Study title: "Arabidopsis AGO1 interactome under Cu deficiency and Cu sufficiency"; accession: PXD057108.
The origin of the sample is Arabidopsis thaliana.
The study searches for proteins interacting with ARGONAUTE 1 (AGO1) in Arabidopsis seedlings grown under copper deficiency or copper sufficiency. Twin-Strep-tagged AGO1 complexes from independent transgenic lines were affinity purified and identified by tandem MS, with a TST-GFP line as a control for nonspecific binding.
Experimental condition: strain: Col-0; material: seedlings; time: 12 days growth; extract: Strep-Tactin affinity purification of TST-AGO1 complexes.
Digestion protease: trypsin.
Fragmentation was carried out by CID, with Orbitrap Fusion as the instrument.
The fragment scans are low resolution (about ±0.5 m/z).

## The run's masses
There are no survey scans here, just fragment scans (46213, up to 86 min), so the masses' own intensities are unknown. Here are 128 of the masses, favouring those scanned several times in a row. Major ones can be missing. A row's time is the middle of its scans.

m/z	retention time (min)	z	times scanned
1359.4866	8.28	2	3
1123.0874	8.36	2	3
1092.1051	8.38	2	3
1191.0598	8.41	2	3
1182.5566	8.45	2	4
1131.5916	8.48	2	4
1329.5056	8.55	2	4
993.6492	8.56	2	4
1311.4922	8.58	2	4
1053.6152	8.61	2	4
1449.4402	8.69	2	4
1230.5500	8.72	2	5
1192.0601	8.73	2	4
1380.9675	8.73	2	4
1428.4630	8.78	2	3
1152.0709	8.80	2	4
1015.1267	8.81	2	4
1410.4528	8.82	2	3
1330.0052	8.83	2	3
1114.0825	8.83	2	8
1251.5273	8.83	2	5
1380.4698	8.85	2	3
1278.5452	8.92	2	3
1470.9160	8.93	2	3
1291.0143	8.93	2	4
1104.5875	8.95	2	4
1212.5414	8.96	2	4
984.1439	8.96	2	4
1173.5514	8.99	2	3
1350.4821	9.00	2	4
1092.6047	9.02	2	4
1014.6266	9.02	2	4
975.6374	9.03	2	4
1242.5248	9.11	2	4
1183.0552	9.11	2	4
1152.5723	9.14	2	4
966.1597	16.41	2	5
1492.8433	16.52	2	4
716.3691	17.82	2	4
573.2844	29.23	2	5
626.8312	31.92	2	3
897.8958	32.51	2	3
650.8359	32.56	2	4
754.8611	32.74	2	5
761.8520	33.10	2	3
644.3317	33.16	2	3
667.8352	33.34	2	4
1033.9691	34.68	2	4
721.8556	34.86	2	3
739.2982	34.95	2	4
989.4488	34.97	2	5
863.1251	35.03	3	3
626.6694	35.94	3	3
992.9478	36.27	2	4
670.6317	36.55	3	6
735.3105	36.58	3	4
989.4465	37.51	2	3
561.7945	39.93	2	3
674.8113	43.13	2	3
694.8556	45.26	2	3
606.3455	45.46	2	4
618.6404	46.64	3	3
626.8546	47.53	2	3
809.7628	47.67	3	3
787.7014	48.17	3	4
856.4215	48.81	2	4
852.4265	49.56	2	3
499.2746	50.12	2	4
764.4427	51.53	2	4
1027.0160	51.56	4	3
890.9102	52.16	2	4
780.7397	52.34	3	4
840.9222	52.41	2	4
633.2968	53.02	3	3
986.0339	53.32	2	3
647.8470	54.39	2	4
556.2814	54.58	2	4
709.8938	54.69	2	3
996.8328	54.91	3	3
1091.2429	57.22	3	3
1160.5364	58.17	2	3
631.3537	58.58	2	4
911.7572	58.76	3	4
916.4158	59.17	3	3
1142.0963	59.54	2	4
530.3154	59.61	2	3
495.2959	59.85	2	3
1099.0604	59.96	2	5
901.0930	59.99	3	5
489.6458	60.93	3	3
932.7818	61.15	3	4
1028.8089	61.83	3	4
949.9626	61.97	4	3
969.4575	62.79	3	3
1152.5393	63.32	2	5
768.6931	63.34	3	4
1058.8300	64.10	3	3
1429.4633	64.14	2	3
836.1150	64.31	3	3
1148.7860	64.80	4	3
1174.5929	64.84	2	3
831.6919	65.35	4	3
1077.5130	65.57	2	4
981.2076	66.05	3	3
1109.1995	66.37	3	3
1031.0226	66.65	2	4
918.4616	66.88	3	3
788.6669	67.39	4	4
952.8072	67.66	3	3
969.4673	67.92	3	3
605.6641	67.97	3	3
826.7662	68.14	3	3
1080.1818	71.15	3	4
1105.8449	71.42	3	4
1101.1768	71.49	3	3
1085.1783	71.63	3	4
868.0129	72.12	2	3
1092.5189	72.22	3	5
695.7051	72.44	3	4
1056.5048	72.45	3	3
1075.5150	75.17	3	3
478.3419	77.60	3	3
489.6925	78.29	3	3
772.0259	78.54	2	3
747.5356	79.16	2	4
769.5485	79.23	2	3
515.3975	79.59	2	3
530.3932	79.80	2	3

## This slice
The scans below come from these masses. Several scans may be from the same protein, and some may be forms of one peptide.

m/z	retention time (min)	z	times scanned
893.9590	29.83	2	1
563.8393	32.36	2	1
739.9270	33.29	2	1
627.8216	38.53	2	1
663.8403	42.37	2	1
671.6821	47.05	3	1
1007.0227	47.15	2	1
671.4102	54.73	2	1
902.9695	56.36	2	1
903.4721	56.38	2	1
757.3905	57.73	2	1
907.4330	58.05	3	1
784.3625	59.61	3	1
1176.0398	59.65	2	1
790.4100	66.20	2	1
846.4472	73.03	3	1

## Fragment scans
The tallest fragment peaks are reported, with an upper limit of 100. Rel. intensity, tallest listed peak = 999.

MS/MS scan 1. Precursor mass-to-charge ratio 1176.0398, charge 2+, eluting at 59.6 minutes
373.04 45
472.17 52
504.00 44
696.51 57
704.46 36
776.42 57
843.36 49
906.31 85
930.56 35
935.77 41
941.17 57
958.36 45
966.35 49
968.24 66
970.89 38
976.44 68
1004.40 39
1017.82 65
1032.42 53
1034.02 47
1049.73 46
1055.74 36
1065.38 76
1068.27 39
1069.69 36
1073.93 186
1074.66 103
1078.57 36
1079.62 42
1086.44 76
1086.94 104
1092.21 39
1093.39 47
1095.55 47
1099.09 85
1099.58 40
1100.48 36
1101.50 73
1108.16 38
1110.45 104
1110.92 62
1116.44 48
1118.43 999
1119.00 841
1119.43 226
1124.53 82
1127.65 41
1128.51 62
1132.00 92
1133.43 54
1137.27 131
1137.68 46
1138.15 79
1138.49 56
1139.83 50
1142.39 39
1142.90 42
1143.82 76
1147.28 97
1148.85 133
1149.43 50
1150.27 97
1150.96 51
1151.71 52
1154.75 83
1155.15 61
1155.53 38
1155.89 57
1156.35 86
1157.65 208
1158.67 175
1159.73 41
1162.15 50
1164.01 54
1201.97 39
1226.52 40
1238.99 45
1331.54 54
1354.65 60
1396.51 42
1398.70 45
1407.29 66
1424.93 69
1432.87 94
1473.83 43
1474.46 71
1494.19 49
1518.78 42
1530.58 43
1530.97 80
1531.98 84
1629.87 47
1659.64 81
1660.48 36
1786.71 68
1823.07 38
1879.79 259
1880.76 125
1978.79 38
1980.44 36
Fragment assignments:
1879.79	y19
1073.93	y22(2+)
1880.76	y19 13C
1659.64	y17
696.51	y6
1032.42	b11-NH3
843.36	y7
1049.73	b11
1398.70	y14-H2O
1473.83	y15
1660.48	y17 13C
1078.57	a12
930.56	y8
Leading candidate: FGPAVGYEGGNGGGNSSFFSSVTR
P(correct): 0.90
From: RRM domain-containing protein (C24_LOCUS11950, A0A5S9XA36)

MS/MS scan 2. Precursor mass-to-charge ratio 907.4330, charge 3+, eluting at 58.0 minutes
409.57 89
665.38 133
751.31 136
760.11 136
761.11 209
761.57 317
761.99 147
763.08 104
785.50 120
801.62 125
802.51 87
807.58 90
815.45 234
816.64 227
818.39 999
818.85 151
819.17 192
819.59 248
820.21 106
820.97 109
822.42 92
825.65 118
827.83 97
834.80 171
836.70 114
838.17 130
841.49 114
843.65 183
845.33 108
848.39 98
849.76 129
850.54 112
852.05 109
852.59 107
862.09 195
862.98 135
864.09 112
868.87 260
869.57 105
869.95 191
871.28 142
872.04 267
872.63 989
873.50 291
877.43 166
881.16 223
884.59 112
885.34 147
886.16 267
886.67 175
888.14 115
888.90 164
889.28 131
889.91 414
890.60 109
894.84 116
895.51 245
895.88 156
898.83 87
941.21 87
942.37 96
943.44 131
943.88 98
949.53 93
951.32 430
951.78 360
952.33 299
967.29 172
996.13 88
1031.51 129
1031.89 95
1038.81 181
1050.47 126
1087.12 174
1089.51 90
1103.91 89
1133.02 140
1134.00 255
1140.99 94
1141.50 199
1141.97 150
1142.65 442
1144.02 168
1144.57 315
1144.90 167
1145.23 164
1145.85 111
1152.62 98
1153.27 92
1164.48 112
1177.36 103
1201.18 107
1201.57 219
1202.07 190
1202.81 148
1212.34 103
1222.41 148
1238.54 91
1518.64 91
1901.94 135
Fragment assignments:
818.39	y8
951.32	b20(2+)
1144.57	b24(2+)
1201.57	y13
1087.12	b23(2+)
967.29	b10
760.11	b15(2+)
1901.94	b20
1031.51	y11
949.53	b10-H2O
1518.64	b15
807.58	b16-H2O(2+)
Leading candidate: SPTPETEGPAPFSYGIGGGVPSSDVSAR with an M+1 precursor
P(correct): 0.60
From: RRM domain-containing protein (C24_LOCUS11950, A0A5S9XA36), if the peptide is right

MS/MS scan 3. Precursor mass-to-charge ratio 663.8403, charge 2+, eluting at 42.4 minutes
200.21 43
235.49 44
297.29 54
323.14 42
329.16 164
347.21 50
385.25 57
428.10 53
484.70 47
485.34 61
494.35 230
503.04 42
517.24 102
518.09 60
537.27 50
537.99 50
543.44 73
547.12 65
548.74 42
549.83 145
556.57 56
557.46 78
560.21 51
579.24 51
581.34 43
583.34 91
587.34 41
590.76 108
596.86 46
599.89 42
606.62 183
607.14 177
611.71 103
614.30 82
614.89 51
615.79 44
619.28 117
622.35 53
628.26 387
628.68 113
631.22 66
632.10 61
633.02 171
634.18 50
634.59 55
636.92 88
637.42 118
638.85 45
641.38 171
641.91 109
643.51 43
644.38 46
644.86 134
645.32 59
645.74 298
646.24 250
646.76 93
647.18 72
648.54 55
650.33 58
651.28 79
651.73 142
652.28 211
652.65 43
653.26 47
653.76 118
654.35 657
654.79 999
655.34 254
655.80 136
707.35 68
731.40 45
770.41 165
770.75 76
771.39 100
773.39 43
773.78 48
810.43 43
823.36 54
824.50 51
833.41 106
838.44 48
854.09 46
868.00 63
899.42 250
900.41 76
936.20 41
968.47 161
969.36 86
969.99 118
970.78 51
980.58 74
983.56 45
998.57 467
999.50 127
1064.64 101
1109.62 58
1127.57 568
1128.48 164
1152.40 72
Fragment assignments:
654.79	prec-H2O(2+)
1127.57	y9
998.57	y8
628.26	y10(2+)
899.42	y7
494.35	y4
641.38	y5
770.41	y6
329.16	b3
1128.48	y9 13C
999.50	y8 13C
833.41	b7
557.46	b5
900.41	y7 13C
1109.62	y9-H2O
347.21	y3
200.21	b2
Leading candidate: AKEVEEFFATR
P(correct): 0.99
From: Aminopeptidase M1 (APM1, Q8VZH2)

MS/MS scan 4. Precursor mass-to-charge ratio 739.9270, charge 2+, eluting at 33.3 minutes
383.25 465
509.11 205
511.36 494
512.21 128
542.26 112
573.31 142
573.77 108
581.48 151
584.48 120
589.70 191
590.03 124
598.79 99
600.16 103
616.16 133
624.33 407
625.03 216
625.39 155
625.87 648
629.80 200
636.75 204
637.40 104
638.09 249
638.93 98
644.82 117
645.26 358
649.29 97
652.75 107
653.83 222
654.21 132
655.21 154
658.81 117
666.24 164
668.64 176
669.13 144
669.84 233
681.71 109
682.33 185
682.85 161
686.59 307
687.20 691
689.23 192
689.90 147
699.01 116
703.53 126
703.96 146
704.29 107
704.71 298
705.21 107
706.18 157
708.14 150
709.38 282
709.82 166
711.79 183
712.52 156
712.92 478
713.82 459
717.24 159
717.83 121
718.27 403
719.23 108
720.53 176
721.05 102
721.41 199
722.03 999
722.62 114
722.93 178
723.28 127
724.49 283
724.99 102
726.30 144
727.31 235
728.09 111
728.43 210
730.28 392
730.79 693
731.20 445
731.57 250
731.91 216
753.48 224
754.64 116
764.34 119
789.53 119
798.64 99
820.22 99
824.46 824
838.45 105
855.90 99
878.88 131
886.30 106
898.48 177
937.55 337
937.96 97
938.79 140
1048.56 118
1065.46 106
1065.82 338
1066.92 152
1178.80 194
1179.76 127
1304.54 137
Fragment assignments:
824.46	y7
730.79	prec-H2O(2+)
511.36	y4
383.25	y3
624.33	y5
1065.82	y9
937.55	y8
709.38	b7-NH3
753.48	y6
1178.80	y10
1066.92	y9 13C
512.21	y4 13C
1179.76	y10 13C
590.03	y10(2+)
754.64	y6 13C
542.26	b5
838.45	b8-NH3
637.40	b6-H2O
Leading candidate: TAQLQLAEIKHAR
P(correct): 0.99
From: Chlorophyll a-b binding protein CP29.1, chloroplastic (LHCB4.1, Q07473)

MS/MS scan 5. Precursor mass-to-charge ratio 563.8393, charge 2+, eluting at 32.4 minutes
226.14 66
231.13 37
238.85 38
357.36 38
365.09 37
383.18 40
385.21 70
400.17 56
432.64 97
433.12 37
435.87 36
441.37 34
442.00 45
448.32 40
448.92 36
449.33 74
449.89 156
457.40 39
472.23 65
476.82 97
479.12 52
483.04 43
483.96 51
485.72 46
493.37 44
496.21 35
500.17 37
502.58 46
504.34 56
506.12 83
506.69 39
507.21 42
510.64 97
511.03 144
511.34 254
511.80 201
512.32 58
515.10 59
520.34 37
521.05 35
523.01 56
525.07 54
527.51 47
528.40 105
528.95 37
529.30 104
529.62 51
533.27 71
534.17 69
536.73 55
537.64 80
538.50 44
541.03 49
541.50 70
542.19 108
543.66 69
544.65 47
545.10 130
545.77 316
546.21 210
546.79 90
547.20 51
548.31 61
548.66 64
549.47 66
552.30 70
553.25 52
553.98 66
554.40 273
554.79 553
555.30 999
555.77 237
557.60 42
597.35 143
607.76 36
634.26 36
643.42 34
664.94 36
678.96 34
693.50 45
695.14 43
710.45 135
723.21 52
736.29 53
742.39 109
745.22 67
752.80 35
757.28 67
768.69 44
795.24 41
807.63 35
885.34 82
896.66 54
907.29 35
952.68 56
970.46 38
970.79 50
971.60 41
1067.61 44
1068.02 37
Fragment assignments:
555.30	prec-H2O(2+)
597.35	b5
710.45	b6
742.39	y6
476.82	b8(2+) or y8-H2O(2+)
385.21	b3
693.50	b6-NH3
970.46	y8
643.42	y5
Leading candidate: RVEVILNQR
P(correct): 0.99
From: FAD/NAD(P)-binding domain-containing protein (At3g44190, A0A654FCJ9)

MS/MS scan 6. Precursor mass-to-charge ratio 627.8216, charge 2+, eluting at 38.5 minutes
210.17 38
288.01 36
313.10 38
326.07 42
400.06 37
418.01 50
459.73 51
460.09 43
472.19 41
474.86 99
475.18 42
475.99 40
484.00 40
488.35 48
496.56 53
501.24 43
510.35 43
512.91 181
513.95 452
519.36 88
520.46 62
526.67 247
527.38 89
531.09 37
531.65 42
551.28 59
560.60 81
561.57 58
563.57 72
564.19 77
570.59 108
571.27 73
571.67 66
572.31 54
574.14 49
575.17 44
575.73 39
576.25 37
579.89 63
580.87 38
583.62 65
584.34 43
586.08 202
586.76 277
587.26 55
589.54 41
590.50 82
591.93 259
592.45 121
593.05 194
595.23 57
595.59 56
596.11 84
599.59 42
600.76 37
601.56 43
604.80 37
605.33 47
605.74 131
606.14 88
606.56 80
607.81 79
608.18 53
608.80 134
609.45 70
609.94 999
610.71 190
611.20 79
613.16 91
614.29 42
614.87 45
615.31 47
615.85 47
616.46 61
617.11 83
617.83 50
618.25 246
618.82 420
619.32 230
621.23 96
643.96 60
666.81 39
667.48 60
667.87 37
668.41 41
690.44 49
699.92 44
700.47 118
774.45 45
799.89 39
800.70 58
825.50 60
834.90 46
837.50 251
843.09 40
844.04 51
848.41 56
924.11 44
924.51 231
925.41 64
Fragment assignments:
618.82	prec-H2O(2+)
837.50	y7
924.51	y8
621.23	b6-NH3
925.41	y8 13C
488.35	y4
475.18	b5
313.10	b3-H2O
Leading candidate: SDKSGYESLLR
P(correct): 0.99
From: Aminopeptidase M1 (APM1, Q8VZH2)

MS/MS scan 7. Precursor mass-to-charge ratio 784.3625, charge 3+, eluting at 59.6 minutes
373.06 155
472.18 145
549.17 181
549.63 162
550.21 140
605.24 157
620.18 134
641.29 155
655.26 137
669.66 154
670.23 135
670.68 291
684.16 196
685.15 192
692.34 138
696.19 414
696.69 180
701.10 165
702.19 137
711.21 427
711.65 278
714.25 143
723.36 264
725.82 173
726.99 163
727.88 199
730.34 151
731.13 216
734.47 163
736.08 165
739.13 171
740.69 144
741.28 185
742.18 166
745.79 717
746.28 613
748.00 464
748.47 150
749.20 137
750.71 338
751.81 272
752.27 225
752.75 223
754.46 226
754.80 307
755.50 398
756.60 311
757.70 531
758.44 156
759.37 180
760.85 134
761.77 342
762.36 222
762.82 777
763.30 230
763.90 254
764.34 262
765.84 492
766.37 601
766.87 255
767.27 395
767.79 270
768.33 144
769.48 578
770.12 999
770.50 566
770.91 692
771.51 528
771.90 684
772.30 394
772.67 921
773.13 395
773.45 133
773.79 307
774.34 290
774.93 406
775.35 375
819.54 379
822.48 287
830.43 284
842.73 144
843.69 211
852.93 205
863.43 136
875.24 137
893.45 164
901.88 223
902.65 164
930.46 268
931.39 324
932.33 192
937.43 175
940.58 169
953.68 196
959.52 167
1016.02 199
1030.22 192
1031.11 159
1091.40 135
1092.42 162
Fragment assignments:
765.84	y16(2+)
711.21	b16(2+)
696.19	y6
819.54	b18-H2O(2+)
754.80	b17(2+)
830.43	y17(2+)
930.46	y8
901.88	b19(2+)
549.17	y5
940.58	y19(2+)
373.06	b4
472.18	b5
692.34	b7
Leading candidate: FGPAVGYEGGNGGGNSSFFSSVTR
P(correct): 0.90
From: RRM domain-containing protein (C24_LOCUS11950, A0A5S9XA36)

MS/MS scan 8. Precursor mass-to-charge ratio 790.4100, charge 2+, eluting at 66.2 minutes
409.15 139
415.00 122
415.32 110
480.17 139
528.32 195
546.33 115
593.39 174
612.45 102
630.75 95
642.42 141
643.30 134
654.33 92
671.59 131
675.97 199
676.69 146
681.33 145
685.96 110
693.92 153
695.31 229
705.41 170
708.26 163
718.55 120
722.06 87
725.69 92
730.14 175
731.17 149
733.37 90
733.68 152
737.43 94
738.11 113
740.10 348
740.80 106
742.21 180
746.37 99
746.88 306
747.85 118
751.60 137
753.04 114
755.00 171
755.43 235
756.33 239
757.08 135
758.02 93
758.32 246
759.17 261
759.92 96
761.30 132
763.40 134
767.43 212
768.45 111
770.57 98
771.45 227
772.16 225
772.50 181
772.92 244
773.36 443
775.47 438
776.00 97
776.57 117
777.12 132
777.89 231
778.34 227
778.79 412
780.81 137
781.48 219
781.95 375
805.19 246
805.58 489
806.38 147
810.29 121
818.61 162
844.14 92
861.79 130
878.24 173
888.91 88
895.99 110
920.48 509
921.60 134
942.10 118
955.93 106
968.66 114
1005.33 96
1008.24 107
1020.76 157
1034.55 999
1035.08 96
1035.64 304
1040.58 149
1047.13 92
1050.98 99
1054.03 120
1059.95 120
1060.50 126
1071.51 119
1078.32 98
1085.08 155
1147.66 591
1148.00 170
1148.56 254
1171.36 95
Fragment assignments:
1034.55	y9
1147.66	y10
920.48	y8
805.58	y7
775.47	b7
781.48	prec-H2O(2+)
528.32	b5-H2O
593.39	y5
806.38	y7 13C
642.42	b6-H2O
921.60	y8 13C
546.33	b5
415.32	b4-H2O
Leading candidate: FATILNDPDLASFR
P(correct): 0.99
From: Protein LOW PSII ACCUMULATION 1, chloroplastic (LPA1, Q9SRY4)

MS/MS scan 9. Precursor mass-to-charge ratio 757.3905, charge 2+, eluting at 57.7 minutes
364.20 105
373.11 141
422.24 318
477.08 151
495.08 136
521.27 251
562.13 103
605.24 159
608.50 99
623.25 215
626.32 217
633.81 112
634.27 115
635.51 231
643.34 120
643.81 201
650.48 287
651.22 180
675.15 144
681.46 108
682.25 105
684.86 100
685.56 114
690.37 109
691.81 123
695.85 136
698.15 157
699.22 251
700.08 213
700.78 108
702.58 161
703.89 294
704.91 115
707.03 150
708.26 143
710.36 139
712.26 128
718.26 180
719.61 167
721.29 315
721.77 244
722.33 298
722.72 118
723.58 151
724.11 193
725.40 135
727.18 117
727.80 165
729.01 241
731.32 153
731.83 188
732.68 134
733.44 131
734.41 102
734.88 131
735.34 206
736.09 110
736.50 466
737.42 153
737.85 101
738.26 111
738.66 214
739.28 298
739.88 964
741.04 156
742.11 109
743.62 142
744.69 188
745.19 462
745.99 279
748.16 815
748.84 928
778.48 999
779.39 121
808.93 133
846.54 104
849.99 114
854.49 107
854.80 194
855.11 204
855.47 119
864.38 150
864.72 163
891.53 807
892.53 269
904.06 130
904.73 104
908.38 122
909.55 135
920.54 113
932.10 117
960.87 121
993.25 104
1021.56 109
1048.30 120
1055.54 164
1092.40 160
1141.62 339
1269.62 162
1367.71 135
Fragment assignments:
778.48	y7
748.84	prec-H2O(2+)
891.53	y8
736.50	b6
1141.62	y10
422.24	y3
721.29	y6
650.48	y5
892.53	y8 13C
521.27	y4
635.51	y11(2+)
623.25	b5
1269.62	y11
605.24	b5-H2O
737.42	b6 13C
864.38	b8
373.11	b3
1367.71	b12
779.39	y7 13C
846.54	b8-H2O
Leading candidate: MLQSYLGAEVFQK
P(correct): 0.99
From: Aminopeptidase M1 (APM1, Q8VZH2)

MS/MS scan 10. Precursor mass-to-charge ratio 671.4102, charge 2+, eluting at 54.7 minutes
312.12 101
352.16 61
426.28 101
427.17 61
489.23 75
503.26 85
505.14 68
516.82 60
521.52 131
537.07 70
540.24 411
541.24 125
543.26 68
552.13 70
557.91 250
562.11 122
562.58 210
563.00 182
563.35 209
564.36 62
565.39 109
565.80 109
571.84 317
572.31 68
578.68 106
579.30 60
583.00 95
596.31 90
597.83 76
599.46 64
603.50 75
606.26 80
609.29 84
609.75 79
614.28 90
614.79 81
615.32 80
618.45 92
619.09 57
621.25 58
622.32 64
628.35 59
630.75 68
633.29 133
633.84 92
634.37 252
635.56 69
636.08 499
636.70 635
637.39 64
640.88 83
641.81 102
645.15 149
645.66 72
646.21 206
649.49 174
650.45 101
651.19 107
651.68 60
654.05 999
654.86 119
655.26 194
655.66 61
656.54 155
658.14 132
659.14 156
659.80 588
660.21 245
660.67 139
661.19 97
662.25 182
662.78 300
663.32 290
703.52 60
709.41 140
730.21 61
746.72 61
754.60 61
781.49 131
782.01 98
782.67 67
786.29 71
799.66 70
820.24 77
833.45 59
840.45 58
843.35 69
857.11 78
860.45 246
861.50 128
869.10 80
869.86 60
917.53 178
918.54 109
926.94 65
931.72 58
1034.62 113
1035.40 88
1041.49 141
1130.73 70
Fragment assignments:
662.78	prec-H2O(2+)
860.45	y10
917.53	y11
709.41	b8
633.29	y7
861.50	y10 13C
918.54	y11 13C
565.39	y13(2+)
312.12	b3
596.31	b7
505.14	y5
Leading candidate: VIVIGGGIAGSLASK
P(correct): 0.90
From: FAD/NAD(P)-binding domain-containing protein (At3g44190, A0A654FCJ9)

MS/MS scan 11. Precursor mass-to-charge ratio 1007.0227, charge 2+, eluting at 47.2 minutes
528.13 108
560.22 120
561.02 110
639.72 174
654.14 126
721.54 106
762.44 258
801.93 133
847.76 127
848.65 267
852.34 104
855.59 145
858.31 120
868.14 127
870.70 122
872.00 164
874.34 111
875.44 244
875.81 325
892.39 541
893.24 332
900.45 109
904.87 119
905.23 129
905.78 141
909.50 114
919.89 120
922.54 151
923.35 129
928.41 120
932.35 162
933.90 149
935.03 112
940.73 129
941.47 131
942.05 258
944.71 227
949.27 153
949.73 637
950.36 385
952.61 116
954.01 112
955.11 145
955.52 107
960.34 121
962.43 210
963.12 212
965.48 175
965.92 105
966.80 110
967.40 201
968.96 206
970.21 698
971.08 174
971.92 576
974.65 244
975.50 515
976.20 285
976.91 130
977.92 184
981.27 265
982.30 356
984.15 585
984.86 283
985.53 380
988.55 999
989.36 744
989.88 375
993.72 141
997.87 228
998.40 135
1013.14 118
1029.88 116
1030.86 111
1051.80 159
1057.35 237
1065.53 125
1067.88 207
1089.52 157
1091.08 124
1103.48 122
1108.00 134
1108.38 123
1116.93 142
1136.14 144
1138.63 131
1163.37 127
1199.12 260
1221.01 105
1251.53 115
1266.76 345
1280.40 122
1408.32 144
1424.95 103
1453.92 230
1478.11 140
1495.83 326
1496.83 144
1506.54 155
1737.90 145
Fragment assignments:
1266.76	y10
1495.83	y13
762.44	y6
875.44	y7
974.65	y8
1453.92	b13
1737.90	y15
1496.83	y13 13C
998.40	prec-H2O(2+)
1138.63	b10
Leading candidate: FKEISAAYEVLSDEQKR
P(correct): 0.99
From: Uncharacterized protein (At1g80030, A0A654EVN8)

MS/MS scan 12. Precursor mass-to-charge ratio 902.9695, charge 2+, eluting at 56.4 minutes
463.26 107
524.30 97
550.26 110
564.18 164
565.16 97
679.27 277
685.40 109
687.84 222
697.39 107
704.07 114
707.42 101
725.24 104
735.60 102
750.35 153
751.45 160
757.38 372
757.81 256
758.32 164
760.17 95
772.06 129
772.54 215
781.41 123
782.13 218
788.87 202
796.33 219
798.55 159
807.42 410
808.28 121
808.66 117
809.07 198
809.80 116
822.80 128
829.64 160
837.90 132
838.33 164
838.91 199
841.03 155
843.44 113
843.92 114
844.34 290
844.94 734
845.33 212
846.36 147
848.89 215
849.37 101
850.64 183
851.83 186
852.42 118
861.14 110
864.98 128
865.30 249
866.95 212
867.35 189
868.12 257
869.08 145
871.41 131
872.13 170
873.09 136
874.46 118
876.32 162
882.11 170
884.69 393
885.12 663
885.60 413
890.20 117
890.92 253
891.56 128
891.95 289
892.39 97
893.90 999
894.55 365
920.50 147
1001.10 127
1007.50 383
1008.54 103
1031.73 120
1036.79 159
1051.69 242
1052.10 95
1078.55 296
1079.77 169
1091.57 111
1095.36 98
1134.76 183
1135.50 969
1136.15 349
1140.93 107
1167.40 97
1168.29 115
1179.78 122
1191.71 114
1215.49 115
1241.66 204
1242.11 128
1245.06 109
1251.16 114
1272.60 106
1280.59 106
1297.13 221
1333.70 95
Fragment assignments:
893.90	prec-H2O(2+)
885.60	b8
807.42	y7
1007.50	y9
1078.55	y10
679.27	y6
1241.66	b11
564.18	y5
798.55	b7
920.50	y8
808.28	y7 13C
1191.71	y11
463.26	y4
1008.54	y9 13C
Leading candidate: ELLEELASLKDTSSNR
P(correct): 0.99
From: Uncharacterized protein (At1g80030, A0A654EVN8)

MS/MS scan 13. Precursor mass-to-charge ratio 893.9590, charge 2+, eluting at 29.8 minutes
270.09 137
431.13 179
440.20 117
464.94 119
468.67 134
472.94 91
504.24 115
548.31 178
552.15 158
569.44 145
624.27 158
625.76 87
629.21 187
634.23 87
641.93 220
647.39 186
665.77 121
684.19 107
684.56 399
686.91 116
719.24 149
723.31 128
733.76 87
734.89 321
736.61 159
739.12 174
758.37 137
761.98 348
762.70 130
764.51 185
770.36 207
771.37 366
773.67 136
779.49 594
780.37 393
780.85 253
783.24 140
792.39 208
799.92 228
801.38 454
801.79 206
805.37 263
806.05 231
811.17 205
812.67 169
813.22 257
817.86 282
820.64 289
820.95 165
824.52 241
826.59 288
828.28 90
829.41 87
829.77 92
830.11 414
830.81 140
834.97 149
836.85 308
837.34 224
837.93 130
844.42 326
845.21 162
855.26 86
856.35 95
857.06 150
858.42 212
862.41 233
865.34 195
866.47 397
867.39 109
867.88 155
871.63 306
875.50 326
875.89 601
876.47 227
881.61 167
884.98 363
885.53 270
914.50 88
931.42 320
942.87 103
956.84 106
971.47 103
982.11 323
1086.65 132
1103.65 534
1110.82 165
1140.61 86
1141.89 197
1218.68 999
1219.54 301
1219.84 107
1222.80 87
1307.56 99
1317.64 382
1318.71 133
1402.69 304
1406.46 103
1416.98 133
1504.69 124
Fragment assignments:
1218.68	y11
1103.65	y10
801.38	y15(2+)
684.56	b7
1317.64	y12
884.98	prec-H2O(2+)
931.42	y8
1402.69	b14
1219.54	y11 13C
647.39	y5
548.31	y4
569.44	b6
1318.71	y12 13C
1416.98	y13
1086.65	y10-NH3
1140.61	b12
Leading candidate: GKGQVVDGDNGIVYTHK
P(correct): 0.99
From: Delta-1-pyrroline-5-carboxylate synthase B (P5CSB, P54888)

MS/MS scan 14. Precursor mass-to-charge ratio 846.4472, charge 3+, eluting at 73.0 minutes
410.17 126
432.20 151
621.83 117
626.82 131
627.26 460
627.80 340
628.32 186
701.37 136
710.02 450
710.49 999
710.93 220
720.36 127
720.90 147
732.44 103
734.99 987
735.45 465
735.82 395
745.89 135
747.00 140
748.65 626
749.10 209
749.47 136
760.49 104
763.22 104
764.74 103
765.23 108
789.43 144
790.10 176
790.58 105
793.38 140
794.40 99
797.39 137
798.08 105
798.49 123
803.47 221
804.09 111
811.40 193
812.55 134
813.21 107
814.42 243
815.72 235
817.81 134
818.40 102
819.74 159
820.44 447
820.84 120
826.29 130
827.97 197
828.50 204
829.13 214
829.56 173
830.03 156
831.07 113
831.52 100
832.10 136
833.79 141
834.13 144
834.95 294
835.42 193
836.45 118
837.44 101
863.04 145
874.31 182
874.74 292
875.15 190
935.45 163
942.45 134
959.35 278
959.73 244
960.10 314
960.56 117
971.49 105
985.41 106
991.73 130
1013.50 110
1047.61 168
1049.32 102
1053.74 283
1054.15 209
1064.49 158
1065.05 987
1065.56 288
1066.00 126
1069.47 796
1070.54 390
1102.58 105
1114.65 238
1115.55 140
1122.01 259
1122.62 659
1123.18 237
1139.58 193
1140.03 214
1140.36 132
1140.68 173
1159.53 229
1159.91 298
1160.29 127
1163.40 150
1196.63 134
Fragment assignments:
710.49	y20(3+)
734.99	y13(2+)
1065.05	y20(2+)
1069.47	b10
748.65	y21(3+)
1070.54	b10 13C
874.74	y16(2+)
959.73	y18(2+)
814.42	y7
1114.65	y10
803.47	y14(2+)
1139.58	b21(2+)
1115.55	y10 13C
701.37	y6
942.45	y8
410.17	b3
621.83	y11(2+)
1013.50	y9
Leading candidate: FFDPLGLAADPEKTAQLQLAEIK + a sodium ion in place of a proton (+21.982 Da) (site open)
P(correct): 0.90
From: Chlorophyll a-b binding protein CP29.1, chloroplastic (LHCB4.1, Q07473)

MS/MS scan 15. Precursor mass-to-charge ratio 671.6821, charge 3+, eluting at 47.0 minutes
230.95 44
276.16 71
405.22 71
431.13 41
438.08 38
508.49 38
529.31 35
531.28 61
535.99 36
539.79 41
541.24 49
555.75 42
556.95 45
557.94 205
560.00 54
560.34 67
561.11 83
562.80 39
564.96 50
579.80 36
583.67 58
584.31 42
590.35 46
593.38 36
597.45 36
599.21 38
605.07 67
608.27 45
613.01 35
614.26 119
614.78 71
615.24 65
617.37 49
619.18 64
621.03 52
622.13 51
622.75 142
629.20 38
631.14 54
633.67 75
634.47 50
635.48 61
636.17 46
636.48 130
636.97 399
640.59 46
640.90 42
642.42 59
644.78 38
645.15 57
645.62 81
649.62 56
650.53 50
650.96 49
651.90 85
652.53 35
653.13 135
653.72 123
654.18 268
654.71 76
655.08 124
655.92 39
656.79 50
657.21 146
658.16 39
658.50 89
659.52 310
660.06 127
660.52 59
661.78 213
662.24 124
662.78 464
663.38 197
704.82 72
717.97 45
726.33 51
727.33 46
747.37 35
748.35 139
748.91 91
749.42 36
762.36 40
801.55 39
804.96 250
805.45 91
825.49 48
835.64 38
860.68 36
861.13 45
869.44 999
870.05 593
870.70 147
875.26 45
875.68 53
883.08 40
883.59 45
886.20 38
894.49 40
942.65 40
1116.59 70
Fragment assignments:
869.44	y15(2+)
804.96	y14(2+)
657.21	y5-H2O
622.75	y16(3+)
748.35	y13(2+)
658.50	b6-H2O or y5-NH3
276.16	b2
405.22	b3
560.34	y4
762.36	y6
658.16	y5-H2O 13C
747.37	b7
Leading candidate: FKEISAAYEVLSDEQKR
P(correct): 0.99
From: Uncharacterized protein (At1g80030, A0A654EVN8)

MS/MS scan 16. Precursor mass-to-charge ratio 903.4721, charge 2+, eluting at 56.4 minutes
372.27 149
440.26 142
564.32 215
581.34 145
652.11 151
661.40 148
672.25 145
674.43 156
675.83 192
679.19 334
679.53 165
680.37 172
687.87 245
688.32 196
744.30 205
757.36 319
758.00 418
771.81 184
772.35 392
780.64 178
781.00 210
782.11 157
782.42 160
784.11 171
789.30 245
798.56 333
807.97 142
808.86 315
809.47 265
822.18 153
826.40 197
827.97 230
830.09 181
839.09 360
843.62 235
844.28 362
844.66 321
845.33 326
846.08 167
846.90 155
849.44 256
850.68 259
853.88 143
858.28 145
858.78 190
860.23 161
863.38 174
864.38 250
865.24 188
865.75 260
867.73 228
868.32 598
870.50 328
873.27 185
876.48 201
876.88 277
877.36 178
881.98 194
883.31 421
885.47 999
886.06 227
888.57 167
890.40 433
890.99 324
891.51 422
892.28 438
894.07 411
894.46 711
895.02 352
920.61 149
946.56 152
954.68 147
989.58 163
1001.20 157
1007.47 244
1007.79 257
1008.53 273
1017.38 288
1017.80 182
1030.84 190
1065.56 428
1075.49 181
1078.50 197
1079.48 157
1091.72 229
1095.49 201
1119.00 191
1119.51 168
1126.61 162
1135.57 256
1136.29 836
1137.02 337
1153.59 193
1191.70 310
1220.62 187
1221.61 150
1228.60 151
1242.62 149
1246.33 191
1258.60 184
Fragment assignments:
885.47	b8
894.07	prec-H2O(2+)
679.19	y6
798.56	b7
1191.70	y11
1007.47	y9
564.32	y5
1078.50	y10
1126.61	b10
1079.48	y10 13C
920.61	y8
Leading candidate: ELLEELASLKDTSSNR with an M+1 precursor
P(correct): 0.98
From: Uncharacterized protein (At1g80030, A0A654EVN8)

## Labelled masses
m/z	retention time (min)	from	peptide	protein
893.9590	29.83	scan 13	GKGQVVDGDNGIVYTHK	P5CSB
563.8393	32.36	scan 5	RVEVILNQR	FAD/NAD(P)-binding domain-containing protein (A0A654FCJ9)
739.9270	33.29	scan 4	TAQLQLAEIKHAR	LHCB4.1
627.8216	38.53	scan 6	SDKSGYESLLR	APM1
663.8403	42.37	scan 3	AKEVEEFFATR	APM1
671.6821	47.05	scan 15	FKEISAAYEVLSDEQKR	Uncharacterized protein (A0A654EVN8)
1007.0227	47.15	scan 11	FKEISAAYEVLSDEQKR	Uncharacterized protein (A0A654EVN8)
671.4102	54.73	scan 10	VIVIGGGIAGSLASK	FAD/NAD(P)-binding domain-containing protein (A0A654FCJ9)
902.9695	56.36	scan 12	ELLEELASLKDTSSNR	Uncharacterized protein (A0A654EVN8)
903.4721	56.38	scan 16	ELLEELASLKDTSSNR with an M+1 precursor	Uncharacterized protein (A0A654EVN8)
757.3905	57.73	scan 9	MLQSYLGAEVFQK	APM1
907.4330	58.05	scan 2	SPTPETEGPAPFSYGIGGGVPSSDVSAR with an M+1 precursor (uncertain)	RRM domain-containing protein (A0A5S9XA36), if the peptide is right
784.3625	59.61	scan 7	FGPAVGYEGGNGGGNSSFFSSVTR	RRM domain-containing protein (A0A5S9XA36)
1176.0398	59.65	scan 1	FGPAVGYEGGNGGGNSSFFSSVTR	RRM domain-containing protein (A0A5S9XA36)
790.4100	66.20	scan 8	FATILNDPDLASFR	LPA1
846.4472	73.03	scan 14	FFDPLGLAADPEKTAQLQLAEIK plus a sodium ion in place of a proton (+21.982 Da), site not determined	LHCB4.1

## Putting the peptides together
- Scans 3, 6 and 9: 3 peptides of Aminopeptidase M1 (APM1, Q8VZH2). These scans cover residues 401-413, 720-730 and 827-837 of its 879 residues.
- Scans 4 and 14: 2 peptides of Chlorophyll a-b binding protein CP29.1, chloroplastic (LHCB4.1, Q07473). These scans cover residues 222-247 of its 290 residues.
- Scans 5 and 10: 2 peptides of FAD/NAD(P)-binding domain-containing protein (At3g44190, A0A654FCJ9). These scans cover residues 14-28 and 191-199 of its 367 residues.
- Scans 11, 12, 15 and 16: 2 peptides of Uncharacterized protein (At1g80030, A0A654EVN8). These scans cover residues 116-132 and 422-437 of its 500 residues.